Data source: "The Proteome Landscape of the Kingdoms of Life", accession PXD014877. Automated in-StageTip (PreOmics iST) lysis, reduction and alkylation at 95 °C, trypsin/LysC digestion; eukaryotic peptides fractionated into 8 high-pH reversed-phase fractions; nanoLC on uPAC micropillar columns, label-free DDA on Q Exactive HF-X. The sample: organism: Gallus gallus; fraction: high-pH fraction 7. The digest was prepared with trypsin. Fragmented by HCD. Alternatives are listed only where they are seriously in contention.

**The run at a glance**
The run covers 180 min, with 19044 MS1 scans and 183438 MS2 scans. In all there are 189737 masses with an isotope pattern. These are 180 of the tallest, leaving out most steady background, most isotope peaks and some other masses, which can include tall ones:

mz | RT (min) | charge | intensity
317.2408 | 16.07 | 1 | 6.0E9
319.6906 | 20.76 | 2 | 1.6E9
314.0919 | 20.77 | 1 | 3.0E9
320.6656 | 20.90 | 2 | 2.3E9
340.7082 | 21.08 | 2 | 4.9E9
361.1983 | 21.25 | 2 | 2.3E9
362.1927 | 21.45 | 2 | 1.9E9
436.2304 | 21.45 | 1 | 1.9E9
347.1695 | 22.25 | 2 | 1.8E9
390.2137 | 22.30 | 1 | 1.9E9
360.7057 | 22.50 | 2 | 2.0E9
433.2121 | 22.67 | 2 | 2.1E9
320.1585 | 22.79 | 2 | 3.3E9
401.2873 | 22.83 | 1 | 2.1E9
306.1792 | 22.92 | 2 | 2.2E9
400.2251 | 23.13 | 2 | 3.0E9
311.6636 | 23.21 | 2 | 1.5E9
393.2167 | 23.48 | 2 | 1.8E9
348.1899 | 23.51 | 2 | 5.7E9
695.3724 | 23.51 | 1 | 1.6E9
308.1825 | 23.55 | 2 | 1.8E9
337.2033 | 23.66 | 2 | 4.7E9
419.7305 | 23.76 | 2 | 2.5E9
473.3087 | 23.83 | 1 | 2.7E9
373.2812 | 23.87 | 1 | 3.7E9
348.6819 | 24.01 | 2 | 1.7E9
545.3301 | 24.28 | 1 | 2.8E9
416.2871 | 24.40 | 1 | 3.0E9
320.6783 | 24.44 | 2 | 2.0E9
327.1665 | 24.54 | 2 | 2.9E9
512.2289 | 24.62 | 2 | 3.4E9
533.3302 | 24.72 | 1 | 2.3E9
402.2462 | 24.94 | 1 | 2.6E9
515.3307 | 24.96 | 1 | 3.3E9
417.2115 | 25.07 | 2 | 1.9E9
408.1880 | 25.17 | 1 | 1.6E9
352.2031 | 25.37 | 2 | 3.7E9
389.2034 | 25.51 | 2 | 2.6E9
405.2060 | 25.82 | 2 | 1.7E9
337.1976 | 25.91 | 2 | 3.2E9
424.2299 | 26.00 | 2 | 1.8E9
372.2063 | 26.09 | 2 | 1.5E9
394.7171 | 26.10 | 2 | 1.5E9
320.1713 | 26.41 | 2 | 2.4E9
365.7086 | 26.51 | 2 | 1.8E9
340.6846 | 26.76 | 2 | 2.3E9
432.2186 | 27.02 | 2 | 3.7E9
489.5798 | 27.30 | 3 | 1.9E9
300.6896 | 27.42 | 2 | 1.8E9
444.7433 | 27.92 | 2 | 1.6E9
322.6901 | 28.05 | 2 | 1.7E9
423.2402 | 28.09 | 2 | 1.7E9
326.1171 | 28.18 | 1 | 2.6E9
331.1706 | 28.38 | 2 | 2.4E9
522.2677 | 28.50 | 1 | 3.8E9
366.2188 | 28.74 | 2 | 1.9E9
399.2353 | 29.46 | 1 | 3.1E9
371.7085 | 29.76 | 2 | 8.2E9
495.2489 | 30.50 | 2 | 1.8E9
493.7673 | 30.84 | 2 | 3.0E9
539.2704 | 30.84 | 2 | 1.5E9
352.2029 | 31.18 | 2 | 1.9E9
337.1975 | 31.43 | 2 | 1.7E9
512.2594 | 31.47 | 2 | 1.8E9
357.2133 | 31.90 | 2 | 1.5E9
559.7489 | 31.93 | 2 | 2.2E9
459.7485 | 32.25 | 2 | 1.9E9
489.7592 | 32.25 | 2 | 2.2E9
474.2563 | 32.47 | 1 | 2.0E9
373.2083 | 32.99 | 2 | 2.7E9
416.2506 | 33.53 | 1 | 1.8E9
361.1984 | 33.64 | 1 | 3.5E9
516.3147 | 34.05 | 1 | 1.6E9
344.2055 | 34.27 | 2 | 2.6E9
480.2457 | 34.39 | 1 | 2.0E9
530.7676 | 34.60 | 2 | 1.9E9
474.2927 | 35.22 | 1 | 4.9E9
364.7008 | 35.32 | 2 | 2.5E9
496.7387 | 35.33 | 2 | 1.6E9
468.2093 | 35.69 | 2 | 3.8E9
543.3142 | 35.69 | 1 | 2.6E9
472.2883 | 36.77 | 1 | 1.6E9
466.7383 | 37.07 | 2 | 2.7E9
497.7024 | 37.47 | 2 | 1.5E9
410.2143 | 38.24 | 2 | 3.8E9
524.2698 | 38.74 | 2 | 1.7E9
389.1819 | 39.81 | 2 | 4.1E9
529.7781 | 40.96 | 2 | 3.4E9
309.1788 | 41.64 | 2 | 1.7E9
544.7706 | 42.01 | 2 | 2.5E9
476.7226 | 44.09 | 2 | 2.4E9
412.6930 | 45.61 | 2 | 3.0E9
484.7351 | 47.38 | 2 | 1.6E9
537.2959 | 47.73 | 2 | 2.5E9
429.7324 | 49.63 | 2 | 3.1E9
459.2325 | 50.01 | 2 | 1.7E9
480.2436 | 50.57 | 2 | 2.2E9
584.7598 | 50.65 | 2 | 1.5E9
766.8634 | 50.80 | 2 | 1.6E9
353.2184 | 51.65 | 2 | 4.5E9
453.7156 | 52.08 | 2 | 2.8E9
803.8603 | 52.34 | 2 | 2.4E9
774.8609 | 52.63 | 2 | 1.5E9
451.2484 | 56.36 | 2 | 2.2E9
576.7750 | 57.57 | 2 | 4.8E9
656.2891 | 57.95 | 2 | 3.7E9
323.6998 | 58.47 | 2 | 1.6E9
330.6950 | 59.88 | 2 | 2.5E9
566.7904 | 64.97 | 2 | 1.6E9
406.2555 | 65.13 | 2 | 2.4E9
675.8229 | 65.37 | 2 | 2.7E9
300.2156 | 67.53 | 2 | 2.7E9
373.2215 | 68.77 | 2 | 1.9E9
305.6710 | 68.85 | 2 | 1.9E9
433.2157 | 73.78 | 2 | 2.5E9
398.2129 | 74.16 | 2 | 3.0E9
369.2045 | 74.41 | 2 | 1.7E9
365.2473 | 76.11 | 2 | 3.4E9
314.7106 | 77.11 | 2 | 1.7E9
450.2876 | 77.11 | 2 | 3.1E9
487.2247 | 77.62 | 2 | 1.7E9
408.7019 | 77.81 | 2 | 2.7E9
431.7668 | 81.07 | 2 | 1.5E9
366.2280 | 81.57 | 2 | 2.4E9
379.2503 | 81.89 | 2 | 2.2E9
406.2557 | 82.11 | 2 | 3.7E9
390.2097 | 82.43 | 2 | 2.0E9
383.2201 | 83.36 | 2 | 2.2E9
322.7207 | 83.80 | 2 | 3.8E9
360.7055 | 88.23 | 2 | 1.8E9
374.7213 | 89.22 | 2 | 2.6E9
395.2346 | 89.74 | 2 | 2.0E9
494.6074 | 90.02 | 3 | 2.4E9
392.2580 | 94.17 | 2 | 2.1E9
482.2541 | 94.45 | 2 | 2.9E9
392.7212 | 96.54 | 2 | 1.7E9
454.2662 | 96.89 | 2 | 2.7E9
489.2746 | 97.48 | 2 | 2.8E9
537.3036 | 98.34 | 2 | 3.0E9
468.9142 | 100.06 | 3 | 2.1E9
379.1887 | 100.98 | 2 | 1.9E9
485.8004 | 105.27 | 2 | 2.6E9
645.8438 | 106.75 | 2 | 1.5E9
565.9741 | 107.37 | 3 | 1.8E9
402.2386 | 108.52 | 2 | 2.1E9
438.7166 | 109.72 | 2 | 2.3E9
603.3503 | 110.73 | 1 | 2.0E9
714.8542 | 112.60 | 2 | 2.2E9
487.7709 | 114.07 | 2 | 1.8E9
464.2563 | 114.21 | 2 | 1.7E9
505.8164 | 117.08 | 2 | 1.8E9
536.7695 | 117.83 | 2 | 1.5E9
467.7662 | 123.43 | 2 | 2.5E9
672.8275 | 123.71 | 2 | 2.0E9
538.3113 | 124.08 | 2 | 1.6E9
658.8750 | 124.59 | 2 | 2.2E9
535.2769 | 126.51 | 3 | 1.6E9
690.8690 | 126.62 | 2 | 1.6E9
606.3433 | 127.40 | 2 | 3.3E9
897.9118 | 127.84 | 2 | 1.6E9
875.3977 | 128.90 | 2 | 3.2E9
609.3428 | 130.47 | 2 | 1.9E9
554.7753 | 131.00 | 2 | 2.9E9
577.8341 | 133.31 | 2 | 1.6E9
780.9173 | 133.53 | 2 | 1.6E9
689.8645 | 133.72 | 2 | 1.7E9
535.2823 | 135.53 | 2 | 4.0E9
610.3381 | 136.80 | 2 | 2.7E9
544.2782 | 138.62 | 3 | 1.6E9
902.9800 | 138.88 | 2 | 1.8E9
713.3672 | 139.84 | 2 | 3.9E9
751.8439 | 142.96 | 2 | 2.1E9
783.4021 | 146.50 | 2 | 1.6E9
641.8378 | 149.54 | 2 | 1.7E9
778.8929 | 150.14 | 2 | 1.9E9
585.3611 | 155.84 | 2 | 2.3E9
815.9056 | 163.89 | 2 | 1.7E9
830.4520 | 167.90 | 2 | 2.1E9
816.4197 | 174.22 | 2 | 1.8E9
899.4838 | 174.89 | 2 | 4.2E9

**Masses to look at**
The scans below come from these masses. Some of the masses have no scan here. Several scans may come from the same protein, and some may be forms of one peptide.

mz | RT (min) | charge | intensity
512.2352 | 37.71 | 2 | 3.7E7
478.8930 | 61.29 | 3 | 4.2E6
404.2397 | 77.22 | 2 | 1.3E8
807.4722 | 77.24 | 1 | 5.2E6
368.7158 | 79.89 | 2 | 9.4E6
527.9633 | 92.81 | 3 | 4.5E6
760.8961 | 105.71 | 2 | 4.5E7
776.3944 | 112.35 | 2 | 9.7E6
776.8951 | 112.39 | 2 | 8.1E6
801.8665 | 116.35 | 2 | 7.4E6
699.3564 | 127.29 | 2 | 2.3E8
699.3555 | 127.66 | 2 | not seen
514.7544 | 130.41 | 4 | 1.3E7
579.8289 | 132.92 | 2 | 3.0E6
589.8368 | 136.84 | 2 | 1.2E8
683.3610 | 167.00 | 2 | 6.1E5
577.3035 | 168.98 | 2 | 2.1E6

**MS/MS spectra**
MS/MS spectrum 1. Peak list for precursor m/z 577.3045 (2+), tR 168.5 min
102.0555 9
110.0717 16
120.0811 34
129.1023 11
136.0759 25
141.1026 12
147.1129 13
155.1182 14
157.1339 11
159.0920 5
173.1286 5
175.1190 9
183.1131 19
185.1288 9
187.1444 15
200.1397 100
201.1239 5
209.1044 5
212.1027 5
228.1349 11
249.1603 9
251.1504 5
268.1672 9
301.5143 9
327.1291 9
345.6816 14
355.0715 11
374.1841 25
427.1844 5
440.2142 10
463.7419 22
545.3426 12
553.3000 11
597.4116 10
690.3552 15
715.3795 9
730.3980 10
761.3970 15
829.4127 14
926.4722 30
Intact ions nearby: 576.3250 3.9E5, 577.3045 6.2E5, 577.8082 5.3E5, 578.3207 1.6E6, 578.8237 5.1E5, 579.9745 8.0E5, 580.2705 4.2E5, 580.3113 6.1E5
Best hit: NLPNDLLHAF
Estimated confidence: 60%
Not ruled out: none of these 40%
From: folate gamma-glutamyl hydrolase (GGH, A0A8V0X868), if the peptide is right
Labelled peaks: imm(H) = 110.0717, imm(F) = 120.0811, a2 = 200.1397, internal HA = 209.1044, internal PN = 212.1027, b2 = 228.1349, internal LH = 251.1504, internal PND = 327.1291, y3 = 374.1841, internal LPND = 440.2142, y8++ = 463.7419, internal PNDLL = 553.3000, internal PNDLLH = 690.3552, y6 = 715.3795, y8 = 926.4722

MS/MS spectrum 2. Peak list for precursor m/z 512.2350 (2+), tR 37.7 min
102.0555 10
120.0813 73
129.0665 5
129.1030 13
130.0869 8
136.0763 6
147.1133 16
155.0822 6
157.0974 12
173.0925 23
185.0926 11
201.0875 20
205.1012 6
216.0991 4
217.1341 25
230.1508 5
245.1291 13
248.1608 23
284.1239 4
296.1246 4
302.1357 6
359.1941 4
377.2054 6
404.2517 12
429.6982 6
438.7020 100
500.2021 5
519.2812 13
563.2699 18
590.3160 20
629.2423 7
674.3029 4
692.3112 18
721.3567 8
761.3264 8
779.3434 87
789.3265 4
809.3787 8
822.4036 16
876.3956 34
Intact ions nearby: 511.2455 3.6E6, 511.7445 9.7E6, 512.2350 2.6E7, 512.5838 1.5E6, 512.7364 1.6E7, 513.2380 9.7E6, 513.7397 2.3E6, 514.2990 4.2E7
Best hit: FPSEGEETK
Estimated confidence: 99%
From: folate gamma-glutamyl hydrolase (GGH, A0A8V0X868)
Labelled peaks: imm(E) = 102.0555, imm(F) = 120.0813, y1-H2O = 129.1030, y1-NH3 = 130.0869, y1 = 147.1133, internal PS-CO = 157.0974, internal PS = 185.0926, a2 = 217.1341, y2-H2O = 230.1508, b2 = 245.1291, y2 = 248.1608, y3-H2O = 359.1941, y3 = 377.2054, y8-H2O++ = 429.6982, y8++ = 438.7020, internal PSEGE = 500.2021, y5 = 563.2699, internal PSEGEE = 629.2423, y6-H2O = 674.3029, y6 = 692.3112, y7-H2O = 761.3264, y7 = 779.3434, y8 = 876.3956

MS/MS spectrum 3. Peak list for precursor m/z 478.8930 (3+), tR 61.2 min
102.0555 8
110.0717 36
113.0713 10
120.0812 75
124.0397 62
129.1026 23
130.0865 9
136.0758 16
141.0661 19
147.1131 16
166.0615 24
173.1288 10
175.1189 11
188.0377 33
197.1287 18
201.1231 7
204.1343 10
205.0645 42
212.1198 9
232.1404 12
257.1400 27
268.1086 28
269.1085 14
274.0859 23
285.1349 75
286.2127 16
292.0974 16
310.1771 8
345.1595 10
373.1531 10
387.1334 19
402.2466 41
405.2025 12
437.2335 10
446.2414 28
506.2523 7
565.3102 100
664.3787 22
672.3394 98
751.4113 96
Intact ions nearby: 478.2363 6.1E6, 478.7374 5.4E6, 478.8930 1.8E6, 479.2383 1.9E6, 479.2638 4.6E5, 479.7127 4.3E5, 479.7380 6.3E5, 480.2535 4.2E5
Best hit: FFEHEQLNENK
Estimated confidence: 55%
Not ruled out: none of these 45%
From: 5'-nucleotidase, cytosolic IB (NT5C1B, F1NV37), if the peptide is right
Labelled peaks: imm(E) = 102.0555, imm(H) = 110.0717, imm(F) = 120.0812, y1-H2O = 129.1026, y1-NH3 = 130.0865, y1 = 147.1131, y8++ = 506.2523

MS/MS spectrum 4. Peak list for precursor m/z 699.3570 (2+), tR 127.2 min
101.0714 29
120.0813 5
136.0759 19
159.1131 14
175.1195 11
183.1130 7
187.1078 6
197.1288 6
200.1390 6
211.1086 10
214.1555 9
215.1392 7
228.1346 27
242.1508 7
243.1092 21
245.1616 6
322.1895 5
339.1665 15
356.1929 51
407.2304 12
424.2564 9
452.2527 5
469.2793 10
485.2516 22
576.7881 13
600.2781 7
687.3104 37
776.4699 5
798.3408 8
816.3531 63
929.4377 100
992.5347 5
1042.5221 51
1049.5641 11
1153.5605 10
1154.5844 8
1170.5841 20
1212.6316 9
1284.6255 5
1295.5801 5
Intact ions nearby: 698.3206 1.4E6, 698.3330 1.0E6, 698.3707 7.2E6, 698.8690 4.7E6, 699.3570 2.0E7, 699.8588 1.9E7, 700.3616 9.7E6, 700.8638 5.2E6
Best hit: LNQLLESDYFR
Estimated confidence: 99%
From: ERO1-like protein alpha (ERO1A, A0A8V0YY13)
Labelled peaks: imm(Q) = 101.0714, imm(F) = 120.0813, imm(Y) = 136.0759, y1 = 175.1195, a2 = 200.1390, b2-NH3 = 211.1086, internal QL-CO = 214.1555, b2 = 228.1346, internal QL = 242.1508, internal NQ = 243.1092, y2 = 322.1895, b3-NH3 = 339.1665, b3 = 356.1929, b4-NH3 = 452.2527, b4 = 469.2793, y3 = 485.2516, y9-H2O++ = 576.7881, y4 = 600.2781, y5 = 687.3104, y6-H2O = 798.3408, y6 = 816.3531, y7 = 929.4377, y8 = 1042.5221, y9-NH3 = 1153.5605, y9 = 1170.5841, y10 = 1284.6255

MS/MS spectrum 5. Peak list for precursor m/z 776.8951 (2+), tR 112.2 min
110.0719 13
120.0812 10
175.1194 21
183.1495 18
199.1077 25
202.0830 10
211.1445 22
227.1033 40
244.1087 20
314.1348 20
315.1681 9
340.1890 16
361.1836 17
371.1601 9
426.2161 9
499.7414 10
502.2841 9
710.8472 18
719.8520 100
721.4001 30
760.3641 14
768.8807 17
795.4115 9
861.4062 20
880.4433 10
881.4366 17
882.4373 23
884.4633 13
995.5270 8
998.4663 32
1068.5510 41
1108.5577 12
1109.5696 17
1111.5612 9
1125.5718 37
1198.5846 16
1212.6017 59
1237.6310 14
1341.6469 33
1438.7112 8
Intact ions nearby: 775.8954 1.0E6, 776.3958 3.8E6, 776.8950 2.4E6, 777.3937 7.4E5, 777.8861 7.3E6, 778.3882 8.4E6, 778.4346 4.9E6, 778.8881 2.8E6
Best hit: IPESGPSYGFQLTR at M+1
Estimated confidence: 99%
From: ERO1-like protein alpha (ERO1A, A0A8V0YY13)
Labelled peaks: imm(F) = 120.0812, y1 = 175.1194, a2 = 183.1495, internal PE-CO = 199.1077, b2 = 211.1445, internal PE = 227.1033, internal PES = 314.1348, b3 = 340.1890, internal PESG = 371.1601, y13-H2O++ = 710.8472, y13++ = 719.8520, y6 = 721.4001, y7 = 884.4633, y9 = 1068.5510, y10 = 1125.5718, y11 = 1212.6017, y12 = 1341.6469, y13 = 1438.7112

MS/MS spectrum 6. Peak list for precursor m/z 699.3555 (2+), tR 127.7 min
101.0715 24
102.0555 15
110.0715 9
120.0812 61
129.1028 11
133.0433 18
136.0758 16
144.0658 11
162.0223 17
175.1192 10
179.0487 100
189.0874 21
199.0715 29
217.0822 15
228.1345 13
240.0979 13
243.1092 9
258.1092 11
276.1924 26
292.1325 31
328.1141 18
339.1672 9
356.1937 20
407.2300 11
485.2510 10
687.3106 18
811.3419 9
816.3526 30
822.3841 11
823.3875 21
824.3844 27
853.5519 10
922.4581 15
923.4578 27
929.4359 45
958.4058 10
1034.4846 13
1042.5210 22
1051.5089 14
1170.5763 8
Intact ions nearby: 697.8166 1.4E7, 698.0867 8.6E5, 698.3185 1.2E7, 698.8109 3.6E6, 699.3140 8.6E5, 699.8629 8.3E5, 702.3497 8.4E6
Same precursor as scan 4. Shared peaks include that scan's b3, y1, y3, y5, y6, y7, y8 and y9.
Best hit: LNQLLESDYFR
Estimated confidence: 99%
From: ERO1-like protein alpha (ERO1A, A0A8V0YY13)
Labelled peaks: imm(Q) = 101.0715, imm(E) = 102.0555, imm(F) = 120.0812, imm(Y) = 136.0758, y1 = 175.1192, b2 = 228.1345, b3-NH3 = 339.1672, b3 = 356.1937, y3 = 485.2510, y5 = 687.3106, y6 = 816.3526, y7 = 929.4359, y8 = 1042.5210, y9 = 1170.5763

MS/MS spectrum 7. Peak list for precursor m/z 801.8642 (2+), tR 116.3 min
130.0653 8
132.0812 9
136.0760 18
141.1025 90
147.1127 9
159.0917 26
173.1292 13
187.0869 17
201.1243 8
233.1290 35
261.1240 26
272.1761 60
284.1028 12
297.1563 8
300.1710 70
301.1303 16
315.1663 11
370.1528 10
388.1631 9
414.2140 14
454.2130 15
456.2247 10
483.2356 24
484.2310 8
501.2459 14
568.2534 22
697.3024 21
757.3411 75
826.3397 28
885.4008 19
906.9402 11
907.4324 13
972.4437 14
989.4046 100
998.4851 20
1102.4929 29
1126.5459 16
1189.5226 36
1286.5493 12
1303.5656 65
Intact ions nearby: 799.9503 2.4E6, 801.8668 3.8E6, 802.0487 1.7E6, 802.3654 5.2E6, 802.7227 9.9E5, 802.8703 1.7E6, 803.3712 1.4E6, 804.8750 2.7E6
Best hit: IWNSIYEENC(cam)FK
Estimated confidence: 99%
From: ERO1-like protein alpha (ERO1A, A0A8V0YY13)
Labelled peaks: imm(Y) = 136.0760, y1 = 147.1127, imm(W) = 159.0917, internal SI-CO = 173.1292, internal SI = 201.1243, a2 = 272.1761, internal NSI-H2O = 297.1563, b2 = 300.1710, internal WN = 301.1303, internal NSI = 315.1663, internal WNS-H2O = 370.1528, internal WNS = 388.1631, b3 = 414.2140, y3 = 454.2130, b4-H2O = 483.2356, b4 = 501.2459, y4 = 568.2534, y5 = 697.3024, y6 = 826.3397, y7 = 989.4046, y8 = 1102.4929, y9 = 1189.5226, y10 = 1303.5656

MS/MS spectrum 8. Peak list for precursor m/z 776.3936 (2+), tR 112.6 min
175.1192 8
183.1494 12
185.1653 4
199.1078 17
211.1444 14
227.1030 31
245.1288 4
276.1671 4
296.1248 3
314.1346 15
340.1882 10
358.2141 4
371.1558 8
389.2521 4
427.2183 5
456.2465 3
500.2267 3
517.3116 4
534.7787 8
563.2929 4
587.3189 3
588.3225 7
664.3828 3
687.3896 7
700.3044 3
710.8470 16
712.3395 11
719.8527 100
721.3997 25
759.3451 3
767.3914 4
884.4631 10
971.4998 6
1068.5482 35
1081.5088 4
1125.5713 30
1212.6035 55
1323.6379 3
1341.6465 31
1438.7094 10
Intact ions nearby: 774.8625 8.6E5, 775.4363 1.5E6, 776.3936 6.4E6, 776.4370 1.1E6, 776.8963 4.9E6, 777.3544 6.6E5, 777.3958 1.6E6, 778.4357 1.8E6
Best hit: IPESGPSYGFQLTR
Estimated confidence: 99%
From: ERO1-like protein alpha (ERO1A, A0A8V0YY13)
Labelled peaks: y1 = 175.1192, a2 = 183.1494, internal PE-CO = 199.1078, b2 = 211.1444, internal PE = 227.1030, y2 = 276.1671, internal PES-H2O = 296.1248, internal PES = 314.1346, b3 = 340.1882, internal PESG = 371.1558, y3 = 389.2521, b4 = 427.2183, y4 = 517.3116, y9++ = 534.7787, y10++ = 563.2929, y5 = 664.3828, y13-H2O++ = 710.8470, y13++ = 719.8527, y6 = 721.3997, parent-H2O++ = 767.3914, y7 = 884.4631, y8 = 971.4998, y9 = 1068.5482, y10 = 1125.5713, y11 = 1212.6035, y12-H2O = 1323.6379, y12 = 1341.6465, y13 = 1438.7094

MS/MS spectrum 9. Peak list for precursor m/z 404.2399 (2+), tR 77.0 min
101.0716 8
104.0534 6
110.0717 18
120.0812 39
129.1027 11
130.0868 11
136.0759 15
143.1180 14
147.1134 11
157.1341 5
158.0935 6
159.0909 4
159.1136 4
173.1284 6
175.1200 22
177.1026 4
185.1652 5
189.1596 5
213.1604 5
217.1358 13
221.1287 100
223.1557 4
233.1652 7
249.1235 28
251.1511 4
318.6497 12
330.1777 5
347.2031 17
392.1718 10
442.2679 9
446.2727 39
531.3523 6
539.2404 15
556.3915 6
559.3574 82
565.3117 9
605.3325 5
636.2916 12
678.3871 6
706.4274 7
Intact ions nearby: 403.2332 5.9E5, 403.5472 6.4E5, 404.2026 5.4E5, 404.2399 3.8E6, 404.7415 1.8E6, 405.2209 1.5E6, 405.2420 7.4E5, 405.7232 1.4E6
Best hit: TFLVTAR
Estimated confidence: 98%
From: 5'-nucleotidase, cytosolic IB (NT5C1B, F1NV37)
Labelled peaks: imm(F) = 120.0812, y1-NH3 = 158.0935, y1 = 175.1200, internal LV-CO = 185.1652, internal LV = 213.1604, a2 = 221.1287, b2 = 249.1235, y3-NH3 = 330.1777, y3 = 347.2031, y4 = 446.2727, y5 = 559.3574, y6 = 706.4274

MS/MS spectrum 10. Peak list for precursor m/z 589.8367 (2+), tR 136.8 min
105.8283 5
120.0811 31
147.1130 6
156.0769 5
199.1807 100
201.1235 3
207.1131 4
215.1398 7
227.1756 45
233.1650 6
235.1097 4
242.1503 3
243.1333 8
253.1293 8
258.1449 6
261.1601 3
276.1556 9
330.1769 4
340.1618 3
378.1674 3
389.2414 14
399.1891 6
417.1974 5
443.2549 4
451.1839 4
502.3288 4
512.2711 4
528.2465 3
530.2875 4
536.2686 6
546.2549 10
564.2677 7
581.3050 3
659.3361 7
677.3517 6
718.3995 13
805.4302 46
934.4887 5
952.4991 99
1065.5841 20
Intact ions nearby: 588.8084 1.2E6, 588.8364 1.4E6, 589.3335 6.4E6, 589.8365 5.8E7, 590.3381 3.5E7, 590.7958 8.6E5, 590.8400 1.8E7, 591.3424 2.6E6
Best hit: ILFSESLIEK
Estimated confidence: 99%
From: ERO1-like protein alpha (ERO1A, A0A8V0YY13)
Labelled peaks: imm(F) = 120.0811, y1 = 147.1130, a2 = 199.1807, internal SL = 201.1235, internal FS-CO = 207.1131, internal IE-CO = 215.1398, b2 = 227.1756, internal LF-CO = 233.1650, internal FS = 235.1097, internal IE = 243.1333, y2-H2O = 258.1449, internal LF = 261.1601, y2 = 276.1556, y3 = 389.2414, internal SESL = 417.1974, internal FSES = 451.1839, y4 = 502.3288, b6-H2O = 659.3361, b6 = 677.3517, y6 = 718.3995, y7 = 805.4302, y8-H2O = 934.4887, y8 = 952.4991, y9 = 1065.5841

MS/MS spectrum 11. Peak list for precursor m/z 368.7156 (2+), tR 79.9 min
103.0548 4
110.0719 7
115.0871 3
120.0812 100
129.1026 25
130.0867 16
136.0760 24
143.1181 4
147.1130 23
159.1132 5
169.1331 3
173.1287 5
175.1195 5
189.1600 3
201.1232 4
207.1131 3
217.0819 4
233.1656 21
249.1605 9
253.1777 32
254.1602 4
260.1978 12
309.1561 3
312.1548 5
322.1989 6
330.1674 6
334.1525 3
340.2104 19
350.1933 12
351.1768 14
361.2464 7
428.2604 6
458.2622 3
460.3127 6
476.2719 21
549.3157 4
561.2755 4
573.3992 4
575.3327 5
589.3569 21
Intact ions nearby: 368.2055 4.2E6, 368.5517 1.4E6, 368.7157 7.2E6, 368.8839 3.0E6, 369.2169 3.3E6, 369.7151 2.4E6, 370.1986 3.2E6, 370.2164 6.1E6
Best hit: no peptide assigned

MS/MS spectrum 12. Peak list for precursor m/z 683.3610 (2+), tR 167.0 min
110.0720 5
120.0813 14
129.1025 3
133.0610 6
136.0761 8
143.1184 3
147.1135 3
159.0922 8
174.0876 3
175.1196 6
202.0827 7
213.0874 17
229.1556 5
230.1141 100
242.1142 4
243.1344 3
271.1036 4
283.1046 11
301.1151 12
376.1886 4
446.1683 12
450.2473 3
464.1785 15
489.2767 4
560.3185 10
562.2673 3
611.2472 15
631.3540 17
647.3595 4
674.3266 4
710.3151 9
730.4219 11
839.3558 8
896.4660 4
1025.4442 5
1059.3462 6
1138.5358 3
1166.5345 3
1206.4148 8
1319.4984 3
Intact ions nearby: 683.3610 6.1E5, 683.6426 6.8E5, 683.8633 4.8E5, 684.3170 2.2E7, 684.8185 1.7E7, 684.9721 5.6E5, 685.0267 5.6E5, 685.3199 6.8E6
Best hit: no confident match

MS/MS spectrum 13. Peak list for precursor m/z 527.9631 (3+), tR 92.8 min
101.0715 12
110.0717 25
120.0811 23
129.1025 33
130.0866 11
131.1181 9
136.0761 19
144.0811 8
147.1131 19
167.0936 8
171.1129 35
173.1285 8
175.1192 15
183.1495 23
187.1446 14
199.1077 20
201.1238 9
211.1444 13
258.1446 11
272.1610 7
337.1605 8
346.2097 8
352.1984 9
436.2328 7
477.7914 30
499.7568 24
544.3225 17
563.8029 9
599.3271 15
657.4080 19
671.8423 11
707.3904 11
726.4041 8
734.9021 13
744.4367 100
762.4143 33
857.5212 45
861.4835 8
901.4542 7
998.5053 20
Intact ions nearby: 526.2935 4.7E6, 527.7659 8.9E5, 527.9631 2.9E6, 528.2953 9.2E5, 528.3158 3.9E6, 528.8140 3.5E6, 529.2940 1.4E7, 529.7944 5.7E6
Best hit: LGTIAAH(cam)VPYGVAQK
Estimated confidence: 75%
Not ruled out: none of these 25%
From: 5'-nucleotidase, cytosolic IB (NT5C1B, F1NV37), if the peptide is right
Labelled peaks: imm(Q) = 101.0715, imm(H) = 110.0717, y1-H2O = 129.1025, y1-NH3 = 130.0866, imm(Y) = 136.0761, y1 = 147.1131, b2 = 171.1129, y2-NH3 = 258.1446, b3 = 272.1610, internal AAH(cam) = 337.1605, y3 = 346.2097, b7-H2O++ = 352.1984, internal AAH(cam)V = 436.2328, y10++ = 563.8029, y11++ = 599.3271, y14++ = 734.9021, y7 = 762.4143, y8 = 861.4835

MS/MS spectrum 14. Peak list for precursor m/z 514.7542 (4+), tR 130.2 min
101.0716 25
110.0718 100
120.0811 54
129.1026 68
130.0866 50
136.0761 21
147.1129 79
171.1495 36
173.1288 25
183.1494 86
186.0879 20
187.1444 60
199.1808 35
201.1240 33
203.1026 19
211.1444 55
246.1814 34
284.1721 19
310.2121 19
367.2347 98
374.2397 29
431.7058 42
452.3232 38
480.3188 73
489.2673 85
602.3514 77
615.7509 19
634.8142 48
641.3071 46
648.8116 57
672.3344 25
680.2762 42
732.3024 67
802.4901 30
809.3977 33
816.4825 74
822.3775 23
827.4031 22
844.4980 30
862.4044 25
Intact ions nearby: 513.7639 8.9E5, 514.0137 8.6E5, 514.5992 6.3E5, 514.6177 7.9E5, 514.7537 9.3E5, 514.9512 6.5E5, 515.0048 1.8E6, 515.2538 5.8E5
Best hit: PIVGILSQEC(cam)HFDEFHK
Estimated confidence: 99%
From: folate gamma-glutamyl hydrolase (GGH, A0A8V0X868)
Labelled peaks: imm(Q) = 101.0716, imm(H) = 110.0718, imm(F) = 120.0811, y1-H2O = 129.1026, y1-NH3 = 130.0866, y1 = 147.1129, internal LS-CO = 173.1288, a2 = 183.1494, internal LS = 201.1240, b2 = 211.1444, y2 = 284.1721, b3 = 310.2121, b4 = 367.2347, a5 = 452.3232, b5 = 480.3188, y9-H2O++ = 615.7509, y10-NH3++ = 680.2762, y11++ = 732.3024, y6 = 822.3775

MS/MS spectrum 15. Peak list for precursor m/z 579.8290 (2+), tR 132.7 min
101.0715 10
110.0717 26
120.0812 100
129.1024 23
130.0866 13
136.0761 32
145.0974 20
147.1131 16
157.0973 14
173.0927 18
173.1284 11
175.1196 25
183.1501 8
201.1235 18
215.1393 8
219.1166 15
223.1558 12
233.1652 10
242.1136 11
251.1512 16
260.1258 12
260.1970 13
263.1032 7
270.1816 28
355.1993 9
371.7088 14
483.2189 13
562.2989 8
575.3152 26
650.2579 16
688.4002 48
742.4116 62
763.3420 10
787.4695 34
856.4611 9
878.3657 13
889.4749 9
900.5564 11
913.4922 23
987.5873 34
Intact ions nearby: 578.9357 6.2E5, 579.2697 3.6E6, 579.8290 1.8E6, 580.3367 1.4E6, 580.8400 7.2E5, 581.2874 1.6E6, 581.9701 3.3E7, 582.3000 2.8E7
Best hit: GVLFPGGGVDLK
Estimated confidence: 85%
Not ruled out: none of these 15%
From: folate gamma-glutamyl hydrolase (GGH, A0A8V0X868)
Labelled peaks: imm(F) = 120.0812, a2 = 129.1024, y1-NH3 = 130.0866, y1 = 147.1131, b2 = 157.0973, y2 = 260.1970, b3 = 270.1816, y8++ = 371.7088, internal PGGGVD = 483.2189, y8 = 742.4116, y9 = 889.4749

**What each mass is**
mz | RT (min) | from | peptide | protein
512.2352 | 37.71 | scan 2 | FPSEGEETK | GGH
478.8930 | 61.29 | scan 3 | FFEHEQLNENK (uncertain) | NT5C1B, if the peptide is right
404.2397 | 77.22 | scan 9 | TFLVTAR | NT5C1B
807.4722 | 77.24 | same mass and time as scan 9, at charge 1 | TFLVTAR | NT5C1B
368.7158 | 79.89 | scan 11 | unlabelled | -
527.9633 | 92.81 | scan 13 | LGTIAAH(cam)VPYGVAQK (uncertain) | NT5C1B, if the peptide is right
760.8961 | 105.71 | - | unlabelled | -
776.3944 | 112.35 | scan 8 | IPESGPSYGFQLTR | ERO1A
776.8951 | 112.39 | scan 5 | IPESGPSYGFQLTR at M+1 | ERO1A
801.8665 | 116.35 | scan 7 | IWNSIYEENC(cam)FK | ERO1A
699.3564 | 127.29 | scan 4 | LNQLLESDYFR | ERO1A
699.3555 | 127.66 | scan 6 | LNQLLESDYFR | ERO1A
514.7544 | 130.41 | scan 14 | PIVGILSQEC(cam)HFDEFHK | GGH
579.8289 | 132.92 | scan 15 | GVLFPGGGVDLK | GGH
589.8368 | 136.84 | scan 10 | ILFSESLIEK | ERO1A
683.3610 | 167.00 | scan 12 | unlabelled | -
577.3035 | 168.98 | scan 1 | NLPNDLLHAF (uncertain) | GGH, if the peptide is right

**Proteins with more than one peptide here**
- Scans 2, 14 and 15: 3 peptides of folate gamma-glutamyl hydrolase (GGH, A0A8V0X868). These scans cover residues 155-171, 213-224 and 407-415 of its 439 residues. Scan 1 may belong here too.
- Scans 4, 5, 6, 7, 8 and 10: 4 peptides of ERO1-like protein alpha (ERO1A, A0A8V0YY13). These scans cover residues 95-105, 229-240 and 441-464 of its 495 residues.